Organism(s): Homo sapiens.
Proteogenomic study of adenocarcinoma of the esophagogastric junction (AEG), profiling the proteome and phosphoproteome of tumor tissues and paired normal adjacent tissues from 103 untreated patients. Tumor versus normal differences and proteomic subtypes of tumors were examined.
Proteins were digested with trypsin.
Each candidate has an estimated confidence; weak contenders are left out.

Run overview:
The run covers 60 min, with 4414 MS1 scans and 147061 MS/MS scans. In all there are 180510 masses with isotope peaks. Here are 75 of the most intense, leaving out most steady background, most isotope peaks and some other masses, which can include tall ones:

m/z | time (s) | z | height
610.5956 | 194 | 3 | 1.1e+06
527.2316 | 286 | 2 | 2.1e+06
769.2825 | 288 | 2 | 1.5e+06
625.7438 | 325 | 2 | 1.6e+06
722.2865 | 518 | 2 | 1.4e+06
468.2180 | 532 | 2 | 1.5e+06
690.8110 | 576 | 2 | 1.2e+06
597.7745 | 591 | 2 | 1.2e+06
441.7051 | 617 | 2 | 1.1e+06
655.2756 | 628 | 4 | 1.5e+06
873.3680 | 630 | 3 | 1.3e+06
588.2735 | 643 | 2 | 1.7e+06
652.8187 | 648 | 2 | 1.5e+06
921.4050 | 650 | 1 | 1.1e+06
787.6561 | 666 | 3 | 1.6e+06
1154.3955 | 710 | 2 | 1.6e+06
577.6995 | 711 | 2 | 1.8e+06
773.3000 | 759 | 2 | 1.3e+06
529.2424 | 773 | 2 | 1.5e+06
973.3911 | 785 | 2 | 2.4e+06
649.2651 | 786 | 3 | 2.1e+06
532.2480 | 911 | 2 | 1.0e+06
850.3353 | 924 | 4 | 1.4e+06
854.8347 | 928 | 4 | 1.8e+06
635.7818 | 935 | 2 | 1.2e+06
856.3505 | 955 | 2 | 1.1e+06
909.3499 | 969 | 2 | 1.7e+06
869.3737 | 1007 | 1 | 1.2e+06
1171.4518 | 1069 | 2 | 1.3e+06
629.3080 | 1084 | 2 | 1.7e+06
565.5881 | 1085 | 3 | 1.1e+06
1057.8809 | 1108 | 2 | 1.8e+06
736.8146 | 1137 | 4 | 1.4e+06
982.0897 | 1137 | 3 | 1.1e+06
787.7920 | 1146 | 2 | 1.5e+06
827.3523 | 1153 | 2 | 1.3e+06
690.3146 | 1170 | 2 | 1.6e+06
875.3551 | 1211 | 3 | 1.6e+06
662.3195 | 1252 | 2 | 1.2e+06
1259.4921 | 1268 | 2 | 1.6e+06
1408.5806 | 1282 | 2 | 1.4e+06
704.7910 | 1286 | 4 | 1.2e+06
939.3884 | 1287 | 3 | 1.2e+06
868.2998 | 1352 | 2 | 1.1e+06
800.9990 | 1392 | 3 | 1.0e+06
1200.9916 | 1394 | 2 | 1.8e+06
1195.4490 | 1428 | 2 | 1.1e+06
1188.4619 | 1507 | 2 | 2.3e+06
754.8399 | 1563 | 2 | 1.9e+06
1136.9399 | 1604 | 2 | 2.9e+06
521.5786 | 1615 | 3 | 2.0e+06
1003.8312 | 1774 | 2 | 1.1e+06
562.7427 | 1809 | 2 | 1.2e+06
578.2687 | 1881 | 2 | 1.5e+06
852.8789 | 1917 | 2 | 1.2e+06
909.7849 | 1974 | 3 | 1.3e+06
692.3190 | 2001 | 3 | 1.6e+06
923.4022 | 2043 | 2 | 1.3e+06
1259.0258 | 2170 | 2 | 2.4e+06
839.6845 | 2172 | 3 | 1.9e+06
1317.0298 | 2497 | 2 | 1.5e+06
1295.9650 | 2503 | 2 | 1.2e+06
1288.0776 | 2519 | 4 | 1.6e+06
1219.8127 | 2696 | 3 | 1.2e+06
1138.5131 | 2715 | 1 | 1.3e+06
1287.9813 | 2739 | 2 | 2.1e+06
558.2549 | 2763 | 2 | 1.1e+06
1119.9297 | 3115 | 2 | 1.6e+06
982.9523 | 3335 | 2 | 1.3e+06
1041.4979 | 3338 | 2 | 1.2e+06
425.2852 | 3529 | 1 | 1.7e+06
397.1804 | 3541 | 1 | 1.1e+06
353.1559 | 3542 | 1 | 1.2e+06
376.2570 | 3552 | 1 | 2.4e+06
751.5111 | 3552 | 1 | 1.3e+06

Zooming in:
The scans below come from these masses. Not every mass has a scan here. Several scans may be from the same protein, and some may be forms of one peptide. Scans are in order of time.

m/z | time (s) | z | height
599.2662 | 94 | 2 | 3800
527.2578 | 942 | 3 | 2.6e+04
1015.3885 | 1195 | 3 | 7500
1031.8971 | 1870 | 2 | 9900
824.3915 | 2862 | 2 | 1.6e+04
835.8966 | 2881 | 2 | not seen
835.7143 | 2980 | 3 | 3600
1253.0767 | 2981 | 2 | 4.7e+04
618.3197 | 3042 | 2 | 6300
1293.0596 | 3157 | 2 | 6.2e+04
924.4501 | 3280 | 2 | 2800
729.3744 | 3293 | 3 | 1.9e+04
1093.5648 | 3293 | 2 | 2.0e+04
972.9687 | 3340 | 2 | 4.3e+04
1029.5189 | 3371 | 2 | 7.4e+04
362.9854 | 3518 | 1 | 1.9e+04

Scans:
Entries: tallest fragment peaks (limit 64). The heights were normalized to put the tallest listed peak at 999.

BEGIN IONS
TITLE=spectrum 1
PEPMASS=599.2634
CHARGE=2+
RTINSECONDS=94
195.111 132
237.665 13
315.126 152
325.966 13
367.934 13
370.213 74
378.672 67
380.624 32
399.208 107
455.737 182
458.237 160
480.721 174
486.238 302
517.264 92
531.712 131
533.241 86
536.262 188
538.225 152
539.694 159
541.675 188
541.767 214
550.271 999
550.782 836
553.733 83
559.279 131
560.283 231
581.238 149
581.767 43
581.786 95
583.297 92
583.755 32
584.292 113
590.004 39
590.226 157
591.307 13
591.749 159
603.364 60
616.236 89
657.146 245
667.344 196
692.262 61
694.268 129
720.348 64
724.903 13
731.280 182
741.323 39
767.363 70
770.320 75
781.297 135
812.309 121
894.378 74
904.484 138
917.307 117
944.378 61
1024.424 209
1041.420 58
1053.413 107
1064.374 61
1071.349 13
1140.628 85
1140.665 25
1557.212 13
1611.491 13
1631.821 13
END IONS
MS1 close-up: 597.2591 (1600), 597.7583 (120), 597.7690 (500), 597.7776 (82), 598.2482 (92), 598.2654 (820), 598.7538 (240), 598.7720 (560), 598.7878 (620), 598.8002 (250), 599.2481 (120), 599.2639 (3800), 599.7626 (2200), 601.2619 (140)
Fragment assignments: 550.271: precursor-H3PO4^2, 486.238: y4, 781.297: b7-H2O, 694.268: b6-H2O, 399.208: y3, 517.264: b5-H3PO4, 583.297: y5, 720.348: y6, 944.378: y8, 1041.420: y9
Candidate sequences: {"RPGS[Phospho]HPSSHR": "confident"}
Source protein: Dachshund homolog 1 (DACH1, Q9UI36)

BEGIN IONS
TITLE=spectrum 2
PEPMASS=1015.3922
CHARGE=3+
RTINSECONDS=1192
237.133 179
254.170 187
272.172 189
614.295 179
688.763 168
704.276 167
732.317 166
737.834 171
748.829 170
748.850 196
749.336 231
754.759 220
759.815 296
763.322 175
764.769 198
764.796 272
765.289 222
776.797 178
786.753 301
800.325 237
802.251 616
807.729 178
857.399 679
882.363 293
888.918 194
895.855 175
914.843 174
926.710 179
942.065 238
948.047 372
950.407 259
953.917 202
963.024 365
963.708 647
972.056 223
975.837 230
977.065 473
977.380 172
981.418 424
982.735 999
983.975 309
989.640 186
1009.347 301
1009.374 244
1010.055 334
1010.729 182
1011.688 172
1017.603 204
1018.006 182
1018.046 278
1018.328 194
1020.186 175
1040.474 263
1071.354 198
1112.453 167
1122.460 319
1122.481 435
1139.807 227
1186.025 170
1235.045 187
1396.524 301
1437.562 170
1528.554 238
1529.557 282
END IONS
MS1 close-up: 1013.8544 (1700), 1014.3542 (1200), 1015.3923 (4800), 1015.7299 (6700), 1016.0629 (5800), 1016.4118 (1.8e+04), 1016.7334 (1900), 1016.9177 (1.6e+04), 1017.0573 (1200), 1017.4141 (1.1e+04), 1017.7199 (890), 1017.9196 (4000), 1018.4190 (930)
Fragment assignments: no assignments
Candidate sequences: none found

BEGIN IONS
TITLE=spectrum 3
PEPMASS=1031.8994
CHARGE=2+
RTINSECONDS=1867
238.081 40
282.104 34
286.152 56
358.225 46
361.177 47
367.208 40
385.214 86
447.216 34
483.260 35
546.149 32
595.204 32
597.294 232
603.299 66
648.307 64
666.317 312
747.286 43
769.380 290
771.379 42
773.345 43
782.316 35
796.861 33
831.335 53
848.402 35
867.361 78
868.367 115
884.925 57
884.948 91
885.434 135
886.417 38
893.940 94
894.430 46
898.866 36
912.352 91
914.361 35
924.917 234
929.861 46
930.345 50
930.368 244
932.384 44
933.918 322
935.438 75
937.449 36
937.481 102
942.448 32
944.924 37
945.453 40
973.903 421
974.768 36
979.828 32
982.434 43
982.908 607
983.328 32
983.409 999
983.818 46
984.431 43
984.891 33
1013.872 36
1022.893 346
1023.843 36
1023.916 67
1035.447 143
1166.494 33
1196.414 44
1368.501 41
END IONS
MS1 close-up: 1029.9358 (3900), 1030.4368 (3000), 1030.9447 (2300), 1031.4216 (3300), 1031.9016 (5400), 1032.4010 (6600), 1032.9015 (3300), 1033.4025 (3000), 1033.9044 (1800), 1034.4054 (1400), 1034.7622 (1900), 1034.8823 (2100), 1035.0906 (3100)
Fragment assignments: 983.409: precursor-H3PO4^2+i, 982.908: precursor-H3PO4^2, 1022.893: precursor-H2O^2, 666.317: b6-H3PO4, 769.380: y7-H3PO4, 930.368: b8-H3PO4, 597.294: b5, 1035.447: y9, 937.481: y9-H3PO4, 385.214: b3, 867.361: y7, 603.299: y5, 286.152: b2, 361.177: y3, 1196.414: b10, 747.286: b6-NH3, 1368.501: y12-H3PO4, 367.208: b3-H2O
Candidate sequences: {"ERVPDS[Phospho]PS[Phospho]PAPS[Phospho]LEEGR": "confident"}
Source protein: Dachshund homolog 1 (DACH1, Q9UI36)

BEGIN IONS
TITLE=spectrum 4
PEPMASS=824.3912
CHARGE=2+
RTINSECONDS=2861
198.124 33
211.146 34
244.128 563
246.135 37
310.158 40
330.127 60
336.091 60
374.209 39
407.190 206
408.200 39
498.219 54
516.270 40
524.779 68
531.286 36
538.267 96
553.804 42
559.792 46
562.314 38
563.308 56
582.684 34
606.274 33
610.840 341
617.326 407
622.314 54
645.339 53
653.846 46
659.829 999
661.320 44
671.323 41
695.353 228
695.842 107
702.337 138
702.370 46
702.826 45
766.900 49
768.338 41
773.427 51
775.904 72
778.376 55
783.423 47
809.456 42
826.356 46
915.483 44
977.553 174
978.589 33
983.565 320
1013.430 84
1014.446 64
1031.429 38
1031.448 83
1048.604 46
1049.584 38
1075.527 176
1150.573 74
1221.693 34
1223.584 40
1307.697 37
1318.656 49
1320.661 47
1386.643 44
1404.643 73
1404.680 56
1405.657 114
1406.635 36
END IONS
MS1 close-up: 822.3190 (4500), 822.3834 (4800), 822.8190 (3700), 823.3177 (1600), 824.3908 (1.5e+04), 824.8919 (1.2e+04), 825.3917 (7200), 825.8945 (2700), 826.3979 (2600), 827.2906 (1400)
Fragment assignments: 659.829: y11^2, 244.128: y2, 617.326: y5, 610.840: y11-H3PO4^2, 983.565: y8, 695.353: y12^2, 407.190: y3, 1405.657: b12+i, 1013.430: b9-H2O, 1031.448: b9, 1150.573: y9, 1404.643: b12, 1014.446: b9-NH3, 330.127: b3, 498.219: b5, 773.427: y6, 1318.656: y11, 653.846: b12-H3PO4^2, 702.370: b13-H3PO4^2, 702.826: b12^2, 1386.643: b12-H2O, 1223.584: b11-H2O, 374.209: internal PLY, 562.314: y10-H3PO4^2
Candidate sequences: {"EEAPAS[Phospho]PLRPLYPQ": "confident"}
Source protein: Forkhead box protein K1 (FOXK1, P85037)

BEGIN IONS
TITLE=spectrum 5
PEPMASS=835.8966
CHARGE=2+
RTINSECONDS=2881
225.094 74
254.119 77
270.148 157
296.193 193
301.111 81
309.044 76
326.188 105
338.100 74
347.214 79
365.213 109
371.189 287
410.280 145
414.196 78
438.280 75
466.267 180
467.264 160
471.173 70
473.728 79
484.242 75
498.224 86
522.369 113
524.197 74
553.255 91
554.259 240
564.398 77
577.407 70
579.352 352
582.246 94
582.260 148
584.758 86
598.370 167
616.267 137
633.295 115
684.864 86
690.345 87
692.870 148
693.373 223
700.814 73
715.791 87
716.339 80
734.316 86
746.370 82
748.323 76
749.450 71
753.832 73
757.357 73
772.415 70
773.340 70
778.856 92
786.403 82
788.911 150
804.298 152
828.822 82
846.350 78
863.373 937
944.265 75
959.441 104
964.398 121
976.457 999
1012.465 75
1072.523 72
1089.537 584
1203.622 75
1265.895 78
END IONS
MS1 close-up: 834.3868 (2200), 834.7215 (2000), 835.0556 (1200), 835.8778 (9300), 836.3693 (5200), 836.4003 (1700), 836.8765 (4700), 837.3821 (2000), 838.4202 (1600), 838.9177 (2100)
Fragment assignments: 976.457: y8, 863.373: y7, 1089.537: y9, 371.189: b4-H3PO4, 554.259: a5, 693.373: y12-H3PO4^2+i, 582.260: b5, 692.870: y12-H3PO4^2, 616.267: y5-NH3, 633.295: y5, 959.441: y8-NH3, 846.350: y7-NH3, 1072.523: y9-NH3
Candidate sequences: {"TSS[Phospho]LLILTENENEK": "leaning", "T[Phospho]SSLLILTENENEK": "doubtful", "TS[Phospho]SLLILTENENEK": "doubtful"}
Localization is not certain.
Source protein: Serine/threonine-protein kinase MRCK beta (CDC42BPB, Q9Y5S2)

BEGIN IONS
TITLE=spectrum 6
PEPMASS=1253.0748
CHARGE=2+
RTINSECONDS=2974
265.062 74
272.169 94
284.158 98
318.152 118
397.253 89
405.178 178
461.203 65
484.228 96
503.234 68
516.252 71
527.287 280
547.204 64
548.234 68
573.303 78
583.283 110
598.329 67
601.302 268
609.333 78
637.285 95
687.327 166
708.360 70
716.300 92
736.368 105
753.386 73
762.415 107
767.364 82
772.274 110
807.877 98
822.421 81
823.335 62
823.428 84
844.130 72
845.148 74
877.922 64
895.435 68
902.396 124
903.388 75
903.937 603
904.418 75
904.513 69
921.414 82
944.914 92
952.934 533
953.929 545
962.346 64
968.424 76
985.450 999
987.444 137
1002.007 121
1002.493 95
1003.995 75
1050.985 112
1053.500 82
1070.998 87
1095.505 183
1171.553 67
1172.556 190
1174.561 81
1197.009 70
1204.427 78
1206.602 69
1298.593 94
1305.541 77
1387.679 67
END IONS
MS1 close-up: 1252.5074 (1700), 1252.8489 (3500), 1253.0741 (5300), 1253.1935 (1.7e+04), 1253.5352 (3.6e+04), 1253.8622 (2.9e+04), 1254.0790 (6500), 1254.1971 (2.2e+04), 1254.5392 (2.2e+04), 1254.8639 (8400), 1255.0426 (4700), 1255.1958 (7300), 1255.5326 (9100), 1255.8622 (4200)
Fragment assignments: 985.450: y9, 903.937: y18-H3PO4^2, 952.934: y18^2, 527.287: y5, 601.302: b6, 405.178: b4, 687.327: y6, 1002.007: y20-H3PO4^2, 318.152: b3, 1050.985: y20^2, 583.283: b6-H2O, 484.228: b5-H2O, 272.169: y2, 767.364: b8-H3PO4, 573.303: a6, 968.424: y9-NH3, 904.418: y17^2, 1171.553: y11
Candidate sequences: {"SMVSPVPS[Phospho]PTGTISVPNSC[Carbamidomethyl]PASPR": "tentative", "SMVSPVPSPTGT[Phospho]ISVPNSC[Carbamidomethyl]PASPR": "doubtful", "SMVSPVPSPT[Phospho]GTISVPNSC[Carbamidomethyl]PASPR": "doubtful"}
Localization is not certain.
Source protein: Forkhead box protein K1 (FOXK1, P85037)

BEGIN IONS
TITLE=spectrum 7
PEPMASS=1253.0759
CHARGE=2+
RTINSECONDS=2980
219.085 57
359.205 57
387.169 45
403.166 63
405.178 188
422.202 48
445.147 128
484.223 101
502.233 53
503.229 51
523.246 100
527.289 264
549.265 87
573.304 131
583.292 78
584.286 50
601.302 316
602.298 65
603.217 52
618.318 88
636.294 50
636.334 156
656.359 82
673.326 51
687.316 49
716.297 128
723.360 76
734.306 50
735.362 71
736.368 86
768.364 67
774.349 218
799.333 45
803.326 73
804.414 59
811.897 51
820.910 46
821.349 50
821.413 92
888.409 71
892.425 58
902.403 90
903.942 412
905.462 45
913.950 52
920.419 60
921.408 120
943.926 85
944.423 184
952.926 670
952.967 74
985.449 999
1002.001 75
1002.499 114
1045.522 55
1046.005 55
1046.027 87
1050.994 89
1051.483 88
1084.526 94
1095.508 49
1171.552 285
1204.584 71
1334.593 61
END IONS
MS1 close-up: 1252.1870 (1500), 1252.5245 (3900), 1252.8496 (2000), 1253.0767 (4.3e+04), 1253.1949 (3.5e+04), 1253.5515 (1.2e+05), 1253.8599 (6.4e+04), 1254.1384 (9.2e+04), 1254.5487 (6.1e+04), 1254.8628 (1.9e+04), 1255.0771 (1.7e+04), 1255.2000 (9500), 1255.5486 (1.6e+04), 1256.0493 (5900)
Fragment assignments: 985.449: y9, 952.926: y18^2, 903.942: y18-H3PO4^2, 601.302: b6, 1171.552: y11, 527.289: y5, 774.349: y7, 405.178: b4, 944.423: y18-NH3^2, 573.304: a6, 1002.499: y20-H3PO4^2+i, 484.223: b5-H2O, 1084.526: y10, 1050.994: y20^2, 1046.027: y21-H3PO4^2+i, 943.926: y18-H2O^2, 583.292: b6-H2O, 1002.001: y20-H3PO4^2, 888.409: y8, 1334.593: b13, 359.205: y3, 1045.522: y21-H3PO4^2, 502.233: b5, 811.897: y16-H2O^2, 687.316: y6, 820.910: y16^2, 387.169: b4-H2O
Candidate sequences: {"SMVSPVPS[Phospho]PTGTISVPNSC[Carbamidomethyl]PASPR": "tentative", "SMVSPVPSPTGT[Phospho]ISVPNSC[Carbamidomethyl]PASPR": "doubtful", "SMVSPVPSPT[Phospho]GTISVPNSC[Carbamidomethyl]PASPR": "doubtful"}
Localization is not certain.
Source protein: Forkhead box protein K1 (FOXK1, P85037)

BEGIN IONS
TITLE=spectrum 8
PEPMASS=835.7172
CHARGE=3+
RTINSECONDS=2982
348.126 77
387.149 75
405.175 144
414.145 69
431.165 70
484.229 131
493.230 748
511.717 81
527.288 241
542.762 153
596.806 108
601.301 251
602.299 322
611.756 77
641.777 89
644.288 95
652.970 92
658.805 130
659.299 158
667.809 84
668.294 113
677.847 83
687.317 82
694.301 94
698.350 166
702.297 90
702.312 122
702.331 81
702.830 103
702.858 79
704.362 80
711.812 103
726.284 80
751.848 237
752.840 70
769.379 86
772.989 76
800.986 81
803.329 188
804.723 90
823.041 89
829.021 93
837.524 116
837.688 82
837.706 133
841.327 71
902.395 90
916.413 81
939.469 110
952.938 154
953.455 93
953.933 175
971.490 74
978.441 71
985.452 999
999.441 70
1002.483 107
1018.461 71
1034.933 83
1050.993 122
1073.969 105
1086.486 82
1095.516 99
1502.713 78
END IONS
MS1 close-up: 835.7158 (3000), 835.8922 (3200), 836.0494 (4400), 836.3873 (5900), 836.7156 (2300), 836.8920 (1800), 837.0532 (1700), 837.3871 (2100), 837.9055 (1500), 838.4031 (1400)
Fragment assignments: 985.452: y9, 493.230: y9^2, 601.301: b6, 527.288: y5, 698.350: b7, 952.938: y18^2, 542.762: y10^2, 405.175: b4, 484.229: b5-H2O, 1050.993: y20^2, 1002.483: y19^2, 687.317: y6, 1502.713: b15-H2O
Candidate sequences: {"SMVSPVPS[Phospho]PTGTISVPNSC[Carbamidomethyl]PASPR": "tentative", "SMVSPVPSPTGT[Phospho]ISVPNSC[Carbamidomethyl]PASPR": "doubtful", "SMVSPVPSPTGTIS[Phospho]VPNSC[Carbamidomethyl]PASPR": "doubtful", "SMVSPVPSPT[Phospho]GTISVPNSC[Carbamidomethyl]PASPR": "doubtful"}
Localization is not certain.
Source protein: Forkhead box protein K1 (FOXK1, P85037)

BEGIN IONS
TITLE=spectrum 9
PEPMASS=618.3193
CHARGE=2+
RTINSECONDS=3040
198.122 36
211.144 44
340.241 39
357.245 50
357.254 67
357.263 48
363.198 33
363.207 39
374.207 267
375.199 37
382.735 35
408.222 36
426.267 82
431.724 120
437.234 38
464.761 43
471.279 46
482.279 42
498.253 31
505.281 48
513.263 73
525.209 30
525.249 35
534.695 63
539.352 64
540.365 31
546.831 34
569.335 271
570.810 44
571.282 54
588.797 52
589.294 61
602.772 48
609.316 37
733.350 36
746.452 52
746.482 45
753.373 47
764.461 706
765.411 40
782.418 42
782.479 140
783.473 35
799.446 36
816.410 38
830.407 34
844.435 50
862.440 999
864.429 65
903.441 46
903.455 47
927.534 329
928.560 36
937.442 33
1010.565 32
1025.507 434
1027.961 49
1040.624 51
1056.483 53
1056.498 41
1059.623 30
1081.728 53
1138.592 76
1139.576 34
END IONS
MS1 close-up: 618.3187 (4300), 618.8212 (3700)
Fragment assignments: 862.440: y7, 764.461: y7-H3PO4, 1025.507: y8, 927.534: y8-H3PO4, 569.335: precursor-H3PO4^2, 374.207: b3, 431.724: y7^2, 426.267: y4-H3PO4, 1138.592: y9, 513.263: y8^2, 539.352: y5-H3PO4, 1040.624: y9-H3PO4, 844.435: y7-H2O, 357.245: y3, 211.144: b2, 609.316: precursor-H2O^2, 382.735: y7-H3PO4^2
Candidate sequences: {"PLYPQIS[Phospho]PLK": "confident"}
Source protein: Forkhead box protein K1 (FOXK1, P85037)

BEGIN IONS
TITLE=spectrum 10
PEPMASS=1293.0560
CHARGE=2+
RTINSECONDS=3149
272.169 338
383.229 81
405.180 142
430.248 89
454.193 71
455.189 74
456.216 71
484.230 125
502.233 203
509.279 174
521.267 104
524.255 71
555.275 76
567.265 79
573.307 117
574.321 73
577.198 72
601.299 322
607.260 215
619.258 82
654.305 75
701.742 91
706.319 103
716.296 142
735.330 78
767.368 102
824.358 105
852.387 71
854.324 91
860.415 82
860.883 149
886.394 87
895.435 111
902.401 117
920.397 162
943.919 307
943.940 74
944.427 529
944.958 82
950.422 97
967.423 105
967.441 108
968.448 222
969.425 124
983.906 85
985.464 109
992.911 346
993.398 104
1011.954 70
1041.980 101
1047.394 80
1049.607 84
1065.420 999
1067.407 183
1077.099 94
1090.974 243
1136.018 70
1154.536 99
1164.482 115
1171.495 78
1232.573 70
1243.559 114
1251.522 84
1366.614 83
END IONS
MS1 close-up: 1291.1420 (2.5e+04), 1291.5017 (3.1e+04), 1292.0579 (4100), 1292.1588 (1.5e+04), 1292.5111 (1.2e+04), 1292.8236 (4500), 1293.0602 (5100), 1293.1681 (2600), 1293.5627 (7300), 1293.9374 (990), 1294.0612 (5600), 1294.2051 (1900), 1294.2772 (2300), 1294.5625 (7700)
Fragment assignments: 1065.420: y9, 944.427: y18-H3PO4^2+i, 992.911: y18^2, 272.169: y2, 601.299: b6, 943.919: y18-H3PO4^2, 1090.974: y20^2, 607.260: y5, 502.233: b5, 509.279: y5-H3PO4, 860.883: y16^2, 405.180: b4, 484.230: b5-H2O, 573.307: a6, 1164.482: y10, 967.441: y9-H3PO4, 767.368: b8-H3PO4, 1041.980: y20-H3PO4^2, 854.324: y7, 983.906: y18-H2O^2, 1251.522: y11, 383.229: internal VSPV, 1047.394: y9-H2O, 852.387: y16-NH3^2
Candidate sequences: {"SMVSPVPS[Phospho]PTGTISVPNSC[Carbamidomethyl]PAS[Phospho]PR": "fairly confident"}
Source protein: Forkhead box protein K1 (FOXK1, P85037)

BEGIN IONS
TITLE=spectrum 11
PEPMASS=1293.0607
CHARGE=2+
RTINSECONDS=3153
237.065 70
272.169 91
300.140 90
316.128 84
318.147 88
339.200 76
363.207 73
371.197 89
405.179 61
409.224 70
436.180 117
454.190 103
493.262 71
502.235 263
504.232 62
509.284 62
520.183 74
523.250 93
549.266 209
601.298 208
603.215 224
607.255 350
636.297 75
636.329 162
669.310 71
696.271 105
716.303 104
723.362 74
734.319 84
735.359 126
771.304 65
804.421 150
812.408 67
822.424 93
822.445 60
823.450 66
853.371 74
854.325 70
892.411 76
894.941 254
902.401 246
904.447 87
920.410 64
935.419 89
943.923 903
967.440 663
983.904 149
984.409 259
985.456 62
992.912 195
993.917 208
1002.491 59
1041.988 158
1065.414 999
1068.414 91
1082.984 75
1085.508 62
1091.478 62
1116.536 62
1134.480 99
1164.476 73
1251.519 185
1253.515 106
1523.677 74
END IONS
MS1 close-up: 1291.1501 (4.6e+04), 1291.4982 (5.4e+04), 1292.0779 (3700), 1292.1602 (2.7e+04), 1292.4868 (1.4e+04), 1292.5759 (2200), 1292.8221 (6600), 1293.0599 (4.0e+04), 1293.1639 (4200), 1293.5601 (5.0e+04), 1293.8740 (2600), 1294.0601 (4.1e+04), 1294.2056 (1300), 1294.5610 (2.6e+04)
Same precursor as scan 10 and at about the same time. The peaks in common include scan 10's b6, y2, y5, y7, y9, y10, y11 and y18^2.
Fragment assignments: 1065.414: y9, 943.923: y18-H3PO4^2, 967.440: y9-H3PO4, 607.255: y5, 502.235: b5, 984.409: y18-NH3^2, 601.298: b6, 992.912: y18^2, 1251.519: y11, 1041.988: y20-H3PO4^2, 983.904: y18-H2O^2, 1134.480: y21^2, 272.169: y2, 300.140: b3-H2O, 318.147: b3, 1164.476: y10, 669.310: y6-H3PO4, 854.325: y7, 509.284: y5-H3PO4, 1085.508: y21-H3PO4^2, 405.179: b4
Candidate sequences: {"SMVSPVPS[Phospho]PTGTISVPNSC[Carbamidomethyl]PAS[Phospho]PR": "leaning", "SMVSPVPSPTGT[Phospho]ISVPNSC[Carbamidomethyl]PAS[Phospho]PR": "doubtful", "SMVSPVPSPT[Phospho]GTISVPNSC[Carbamidomethyl]PAS[Phospho]PR": "doubtful"}
Localization is not certain.
Source protein: Forkhead box protein K1 (FOXK1, P85037)

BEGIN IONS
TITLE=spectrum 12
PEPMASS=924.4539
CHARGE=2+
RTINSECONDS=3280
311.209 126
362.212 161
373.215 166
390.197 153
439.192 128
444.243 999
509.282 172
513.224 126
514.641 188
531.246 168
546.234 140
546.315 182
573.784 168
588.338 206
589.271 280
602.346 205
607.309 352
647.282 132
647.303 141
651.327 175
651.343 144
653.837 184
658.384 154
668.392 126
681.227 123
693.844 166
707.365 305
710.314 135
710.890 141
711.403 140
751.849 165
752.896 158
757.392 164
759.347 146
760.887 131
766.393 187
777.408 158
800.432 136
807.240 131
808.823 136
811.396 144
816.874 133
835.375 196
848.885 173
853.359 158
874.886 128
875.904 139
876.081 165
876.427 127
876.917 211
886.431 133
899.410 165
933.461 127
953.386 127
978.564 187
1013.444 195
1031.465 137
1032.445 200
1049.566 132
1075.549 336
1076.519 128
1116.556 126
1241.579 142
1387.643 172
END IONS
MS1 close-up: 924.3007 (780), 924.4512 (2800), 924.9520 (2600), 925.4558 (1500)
Compared with scan 4, the neutral mass is about 200.13 Da heavier. The peaks in common include scan 4's b9. Shifted by that mass: that scan's y2 to 444.243 (y4 here), y3 to 607.309 (y5 here).
Fragment assignments: 444.243: y4, 607.309: y5, 1013.444: b9-H2O, 766.393: b14-H3PO4^2, 653.837: b12-H3PO4^2, 1387.643: b12-NH3, 1241.579: b11, 710.890: y13-H3PO4^2, 546.234: internal PAS[Phospho]PL, 1031.465: b9, 800.432: y7-NH3, 933.461: b9-H3PO4
Candidate sequences: {"EEAPAS[Phospho]PLRPLYPQIS": "leaning"}
Source protein: Forkhead box protein K1 (FOXK1, P85037), if the peptide is right

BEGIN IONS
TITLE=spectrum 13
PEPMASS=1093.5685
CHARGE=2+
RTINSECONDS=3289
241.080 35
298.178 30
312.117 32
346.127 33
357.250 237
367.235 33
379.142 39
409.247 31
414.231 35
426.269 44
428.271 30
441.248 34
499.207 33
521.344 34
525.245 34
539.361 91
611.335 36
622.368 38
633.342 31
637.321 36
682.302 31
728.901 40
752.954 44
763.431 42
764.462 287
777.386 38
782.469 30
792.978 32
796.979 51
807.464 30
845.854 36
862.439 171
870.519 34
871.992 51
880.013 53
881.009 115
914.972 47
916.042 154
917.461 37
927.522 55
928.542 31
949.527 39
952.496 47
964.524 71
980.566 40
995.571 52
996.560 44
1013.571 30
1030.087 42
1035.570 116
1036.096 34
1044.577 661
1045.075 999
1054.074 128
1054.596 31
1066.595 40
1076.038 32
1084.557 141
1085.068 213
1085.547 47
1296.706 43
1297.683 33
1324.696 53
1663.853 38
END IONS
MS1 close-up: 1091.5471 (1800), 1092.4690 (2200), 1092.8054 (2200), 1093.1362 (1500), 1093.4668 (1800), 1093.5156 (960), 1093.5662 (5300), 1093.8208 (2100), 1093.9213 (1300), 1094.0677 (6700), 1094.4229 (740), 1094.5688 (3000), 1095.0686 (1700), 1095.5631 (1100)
Compared with scan 9, this peptide measures about 950.50 Da heavier. The peaks in common include scan 9's y3 and y7. Shifted by that mass: scan 9's b3 to 1324.696 (b12 here).
Fragment assignments: 1045.075: precursor-H3PO4^2+i, 1044.577: precursor-H3PO4^2, 764.462: y7-H3PO4, 357.250: y3, 1085.068: precursor-NH3^2, 862.439: y7, 1084.557: precursor-H2O^2, 539.361: y5-H3PO4, 964.524: y17^2, 927.522: y8-H3PO4, 880.013: y16-H3PO4^2, 1324.696: b12, 914.972: b17-H3PO4^2, 426.269: y4-H3PO4, 622.368: internal PASPLR, 777.386: b8-H2O, 637.321: y5, 241.080: b2-H2O, 312.117: b3-H2O, 682.302: b7, 298.178: internal SPL
Candidate sequences: {"EEAPASPLRPLYPQIS[Phospho]PLK": "confident"}
Source protein: Forkhead box protein K1 (FOXK1, P85037)

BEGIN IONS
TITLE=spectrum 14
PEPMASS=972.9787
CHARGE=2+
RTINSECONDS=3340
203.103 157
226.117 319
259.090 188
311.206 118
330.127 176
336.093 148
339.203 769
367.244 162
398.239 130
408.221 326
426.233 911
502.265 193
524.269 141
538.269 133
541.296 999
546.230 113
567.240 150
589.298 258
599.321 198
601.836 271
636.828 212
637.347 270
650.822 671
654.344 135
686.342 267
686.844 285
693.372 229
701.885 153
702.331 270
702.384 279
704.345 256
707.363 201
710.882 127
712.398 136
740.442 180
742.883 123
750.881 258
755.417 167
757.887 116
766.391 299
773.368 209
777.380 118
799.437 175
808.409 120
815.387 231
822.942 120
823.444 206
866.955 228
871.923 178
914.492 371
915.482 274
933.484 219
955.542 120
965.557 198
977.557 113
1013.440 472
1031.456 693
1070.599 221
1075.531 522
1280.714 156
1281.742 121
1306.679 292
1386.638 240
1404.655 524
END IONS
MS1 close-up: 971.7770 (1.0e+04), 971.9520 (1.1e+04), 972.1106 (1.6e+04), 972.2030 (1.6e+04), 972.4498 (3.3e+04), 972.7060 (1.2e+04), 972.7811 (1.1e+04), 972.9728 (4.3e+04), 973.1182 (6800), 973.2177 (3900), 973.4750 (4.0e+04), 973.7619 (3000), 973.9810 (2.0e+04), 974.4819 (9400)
Relative to scan 4, the neutral mass is about 297.17 Da heavier. Shared peaks include scan 4's b3, b9 and b12. Shifted by that mass, divided by the ion's charge: scan 4's y2 to 541.296 (y5 here), y5 to 914.492 (y8 here), y6 to 1070.599 (y9 here), y8 to 1280.714 (y11 here), y11^2 to 808.409 (y14^2 here).
Fragment assignments: 541.296: y5, 426.233: y4-H2O, 339.203: internal PQI, 1031.456: b9, 1404.655: b12, 1013.440: b9-H2O, 914.492: y8, 226.117: internal PQ, 766.391: b14-H3PO4^2, 1306.679: b12-H3PO4, 702.331: internal PAS[Phospho]PLR, 686.342: y6-H2O, 750.881: y13-H2O^2, 704.345: y6, 1386.638: b12-H2O, 815.387: b14^2, 1070.599: y9, 933.484: b9-H3PO4, 823.444: b15-H3PO4^2+i, 502.265: internal LYPQ, 259.090: b2, 740.442: internal PLRPLY, 871.923: b15^2, 330.127: b3, 799.437: y7-H2O, 367.244: internal PLR, 203.103: y2, 1280.714: y11, 567.240: b6-H3PO4, 336.093: internal PAS[Phospho], 524.269: y5-NH3, 712.398: internal PLYPQI, 822.942: b15-H3PO4^2, 808.409: y14^2, 777.380: b8-H3PO4, 546.230: internal PAS[Phospho]PL
Candidate sequences: {"EEAPAS[Phospho]PLRPLYPQISP": "confident"}
Source protein: Forkhead box protein K1 (FOXK1, P85037)

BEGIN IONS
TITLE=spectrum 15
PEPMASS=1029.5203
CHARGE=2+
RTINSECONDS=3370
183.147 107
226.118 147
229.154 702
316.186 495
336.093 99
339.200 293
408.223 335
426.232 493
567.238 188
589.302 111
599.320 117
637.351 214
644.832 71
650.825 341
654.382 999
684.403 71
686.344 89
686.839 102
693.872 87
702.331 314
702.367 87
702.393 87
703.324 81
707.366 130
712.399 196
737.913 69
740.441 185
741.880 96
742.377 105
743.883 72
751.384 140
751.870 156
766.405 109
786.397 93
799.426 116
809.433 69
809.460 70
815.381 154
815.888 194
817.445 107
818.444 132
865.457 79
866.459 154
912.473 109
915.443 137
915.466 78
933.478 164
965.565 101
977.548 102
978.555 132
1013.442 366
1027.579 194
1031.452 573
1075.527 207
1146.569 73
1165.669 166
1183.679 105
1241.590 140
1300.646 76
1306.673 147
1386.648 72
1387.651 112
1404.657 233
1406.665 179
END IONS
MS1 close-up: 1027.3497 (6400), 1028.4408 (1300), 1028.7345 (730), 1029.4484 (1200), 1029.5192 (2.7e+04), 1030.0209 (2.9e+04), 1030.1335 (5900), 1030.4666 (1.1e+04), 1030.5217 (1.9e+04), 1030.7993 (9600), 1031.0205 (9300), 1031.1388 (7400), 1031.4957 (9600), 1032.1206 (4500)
Against scan 14, the neutral mass is about 113.08 Da heavier. Recurring here: scan 14's b9, b12 and b14^2. Shifted by that mass: scan 14's y2 to 316.186 (y3 here), y5 to 654.382 (y6 here), y6 to 817.445 (y7 here), y8 to 1027.579 (y9 here), y9 to 1183.679 (y10 here).
Fragment assignments: 654.382: y6, 229.154: y2, 1031.452: b9, 316.186: y3, 426.232: internal PQIS, 1013.442: b9-H2O, 702.331: internal PAS[Phospho]PLR, 339.200: internal PQI, 1404.657: b12, 637.351: y6-NH3, 712.399: internal PLYPQI, 815.888: b14^2+i, 1027.579: y9, 567.238: b6-H3PO4, 740.441: internal PLRPLY, 1165.669: y10-H2O, 933.478: b9-H3PO4, 815.381: b14^2, 866.459: b16-H3PO4^2, 226.118: internal PQ, 1306.673: b12-H3PO4, 1241.590: b11, 915.443: b16^2, 599.320: internal PLYPQ, 799.426: y7-H2O, 1387.651: b12-H2O+i, 766.405: b14-H3PO4^2, 817.445: y7, 1183.679: y10, 336.093: internal PAS[Phospho], 702.367: b13-H3PO4^2, 1386.648: b12-H2O
Candidate sequences: {"EEAPAS[Phospho]PLRPLYPQISPL": "confident"}
Source protein: Forkhead box protein K1 (FOXK1, P85037)

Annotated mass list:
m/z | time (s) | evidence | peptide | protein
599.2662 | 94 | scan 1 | RPGS[Phospho]HPSSHR | DACH1
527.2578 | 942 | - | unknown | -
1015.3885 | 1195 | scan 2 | unknown | -
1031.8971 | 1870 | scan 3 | ERVPDS[Phospho]PS[Phospho]PAPS[Phospho]LEEGR | DACH1
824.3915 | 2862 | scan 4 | EEAPAS[Phospho]PLRPLYPQ | FOXK1
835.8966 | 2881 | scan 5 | TSS[Phospho]LLILTENENEK (site uncertain) | CDC42BPB
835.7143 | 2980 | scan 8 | SMVSPVPS[Phospho]PTGTISVPNSC[Carbamidomethyl]PASPR (site uncertain) | FOXK1
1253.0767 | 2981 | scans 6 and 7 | SMVSPVPS[Phospho]PTGTISVPNSC[Carbamidomethyl]PASPR (site uncertain) | FOXK1
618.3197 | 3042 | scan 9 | PLYPQIS[Phospho]PLK | FOXK1
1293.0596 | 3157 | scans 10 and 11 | SMVSPVPS[Phospho]PTGTISVPNSC[Carbamidomethyl]PAS[Phospho]PR | FOXK1
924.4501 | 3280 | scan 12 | EEAPAS[Phospho]PLRPLYPQIS (uncertain) | FOXK1, if the peptide is right
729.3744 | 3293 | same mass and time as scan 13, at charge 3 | EEAPASPLRPLYPQIS[Phospho]PLK | FOXK1
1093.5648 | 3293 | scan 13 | EEAPASPLRPLYPQIS[Phospho]PLK | FOXK1
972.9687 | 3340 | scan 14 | EEAPAS[Phospho]PLRPLYPQISP | FOXK1
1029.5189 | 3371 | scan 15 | EEAPAS[Phospho]PLRPLYPQISPL | FOXK1
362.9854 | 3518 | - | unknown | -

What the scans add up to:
- Scans 1 and 3: 2 peptides of Dachshund homolog 1 (DACH1, Q9UI36). These scans cover residues 486-512 of its 758 residues.
- Scans 4, 6, 7, 8, 9, 10, 11, 13, 14 and 15: 6 peptides of Forkhead box protein K1 (FOXK1, P85037). These scans cover residues 208-226 and 236-259 of its 733 residues. Scan 12 may belong here too.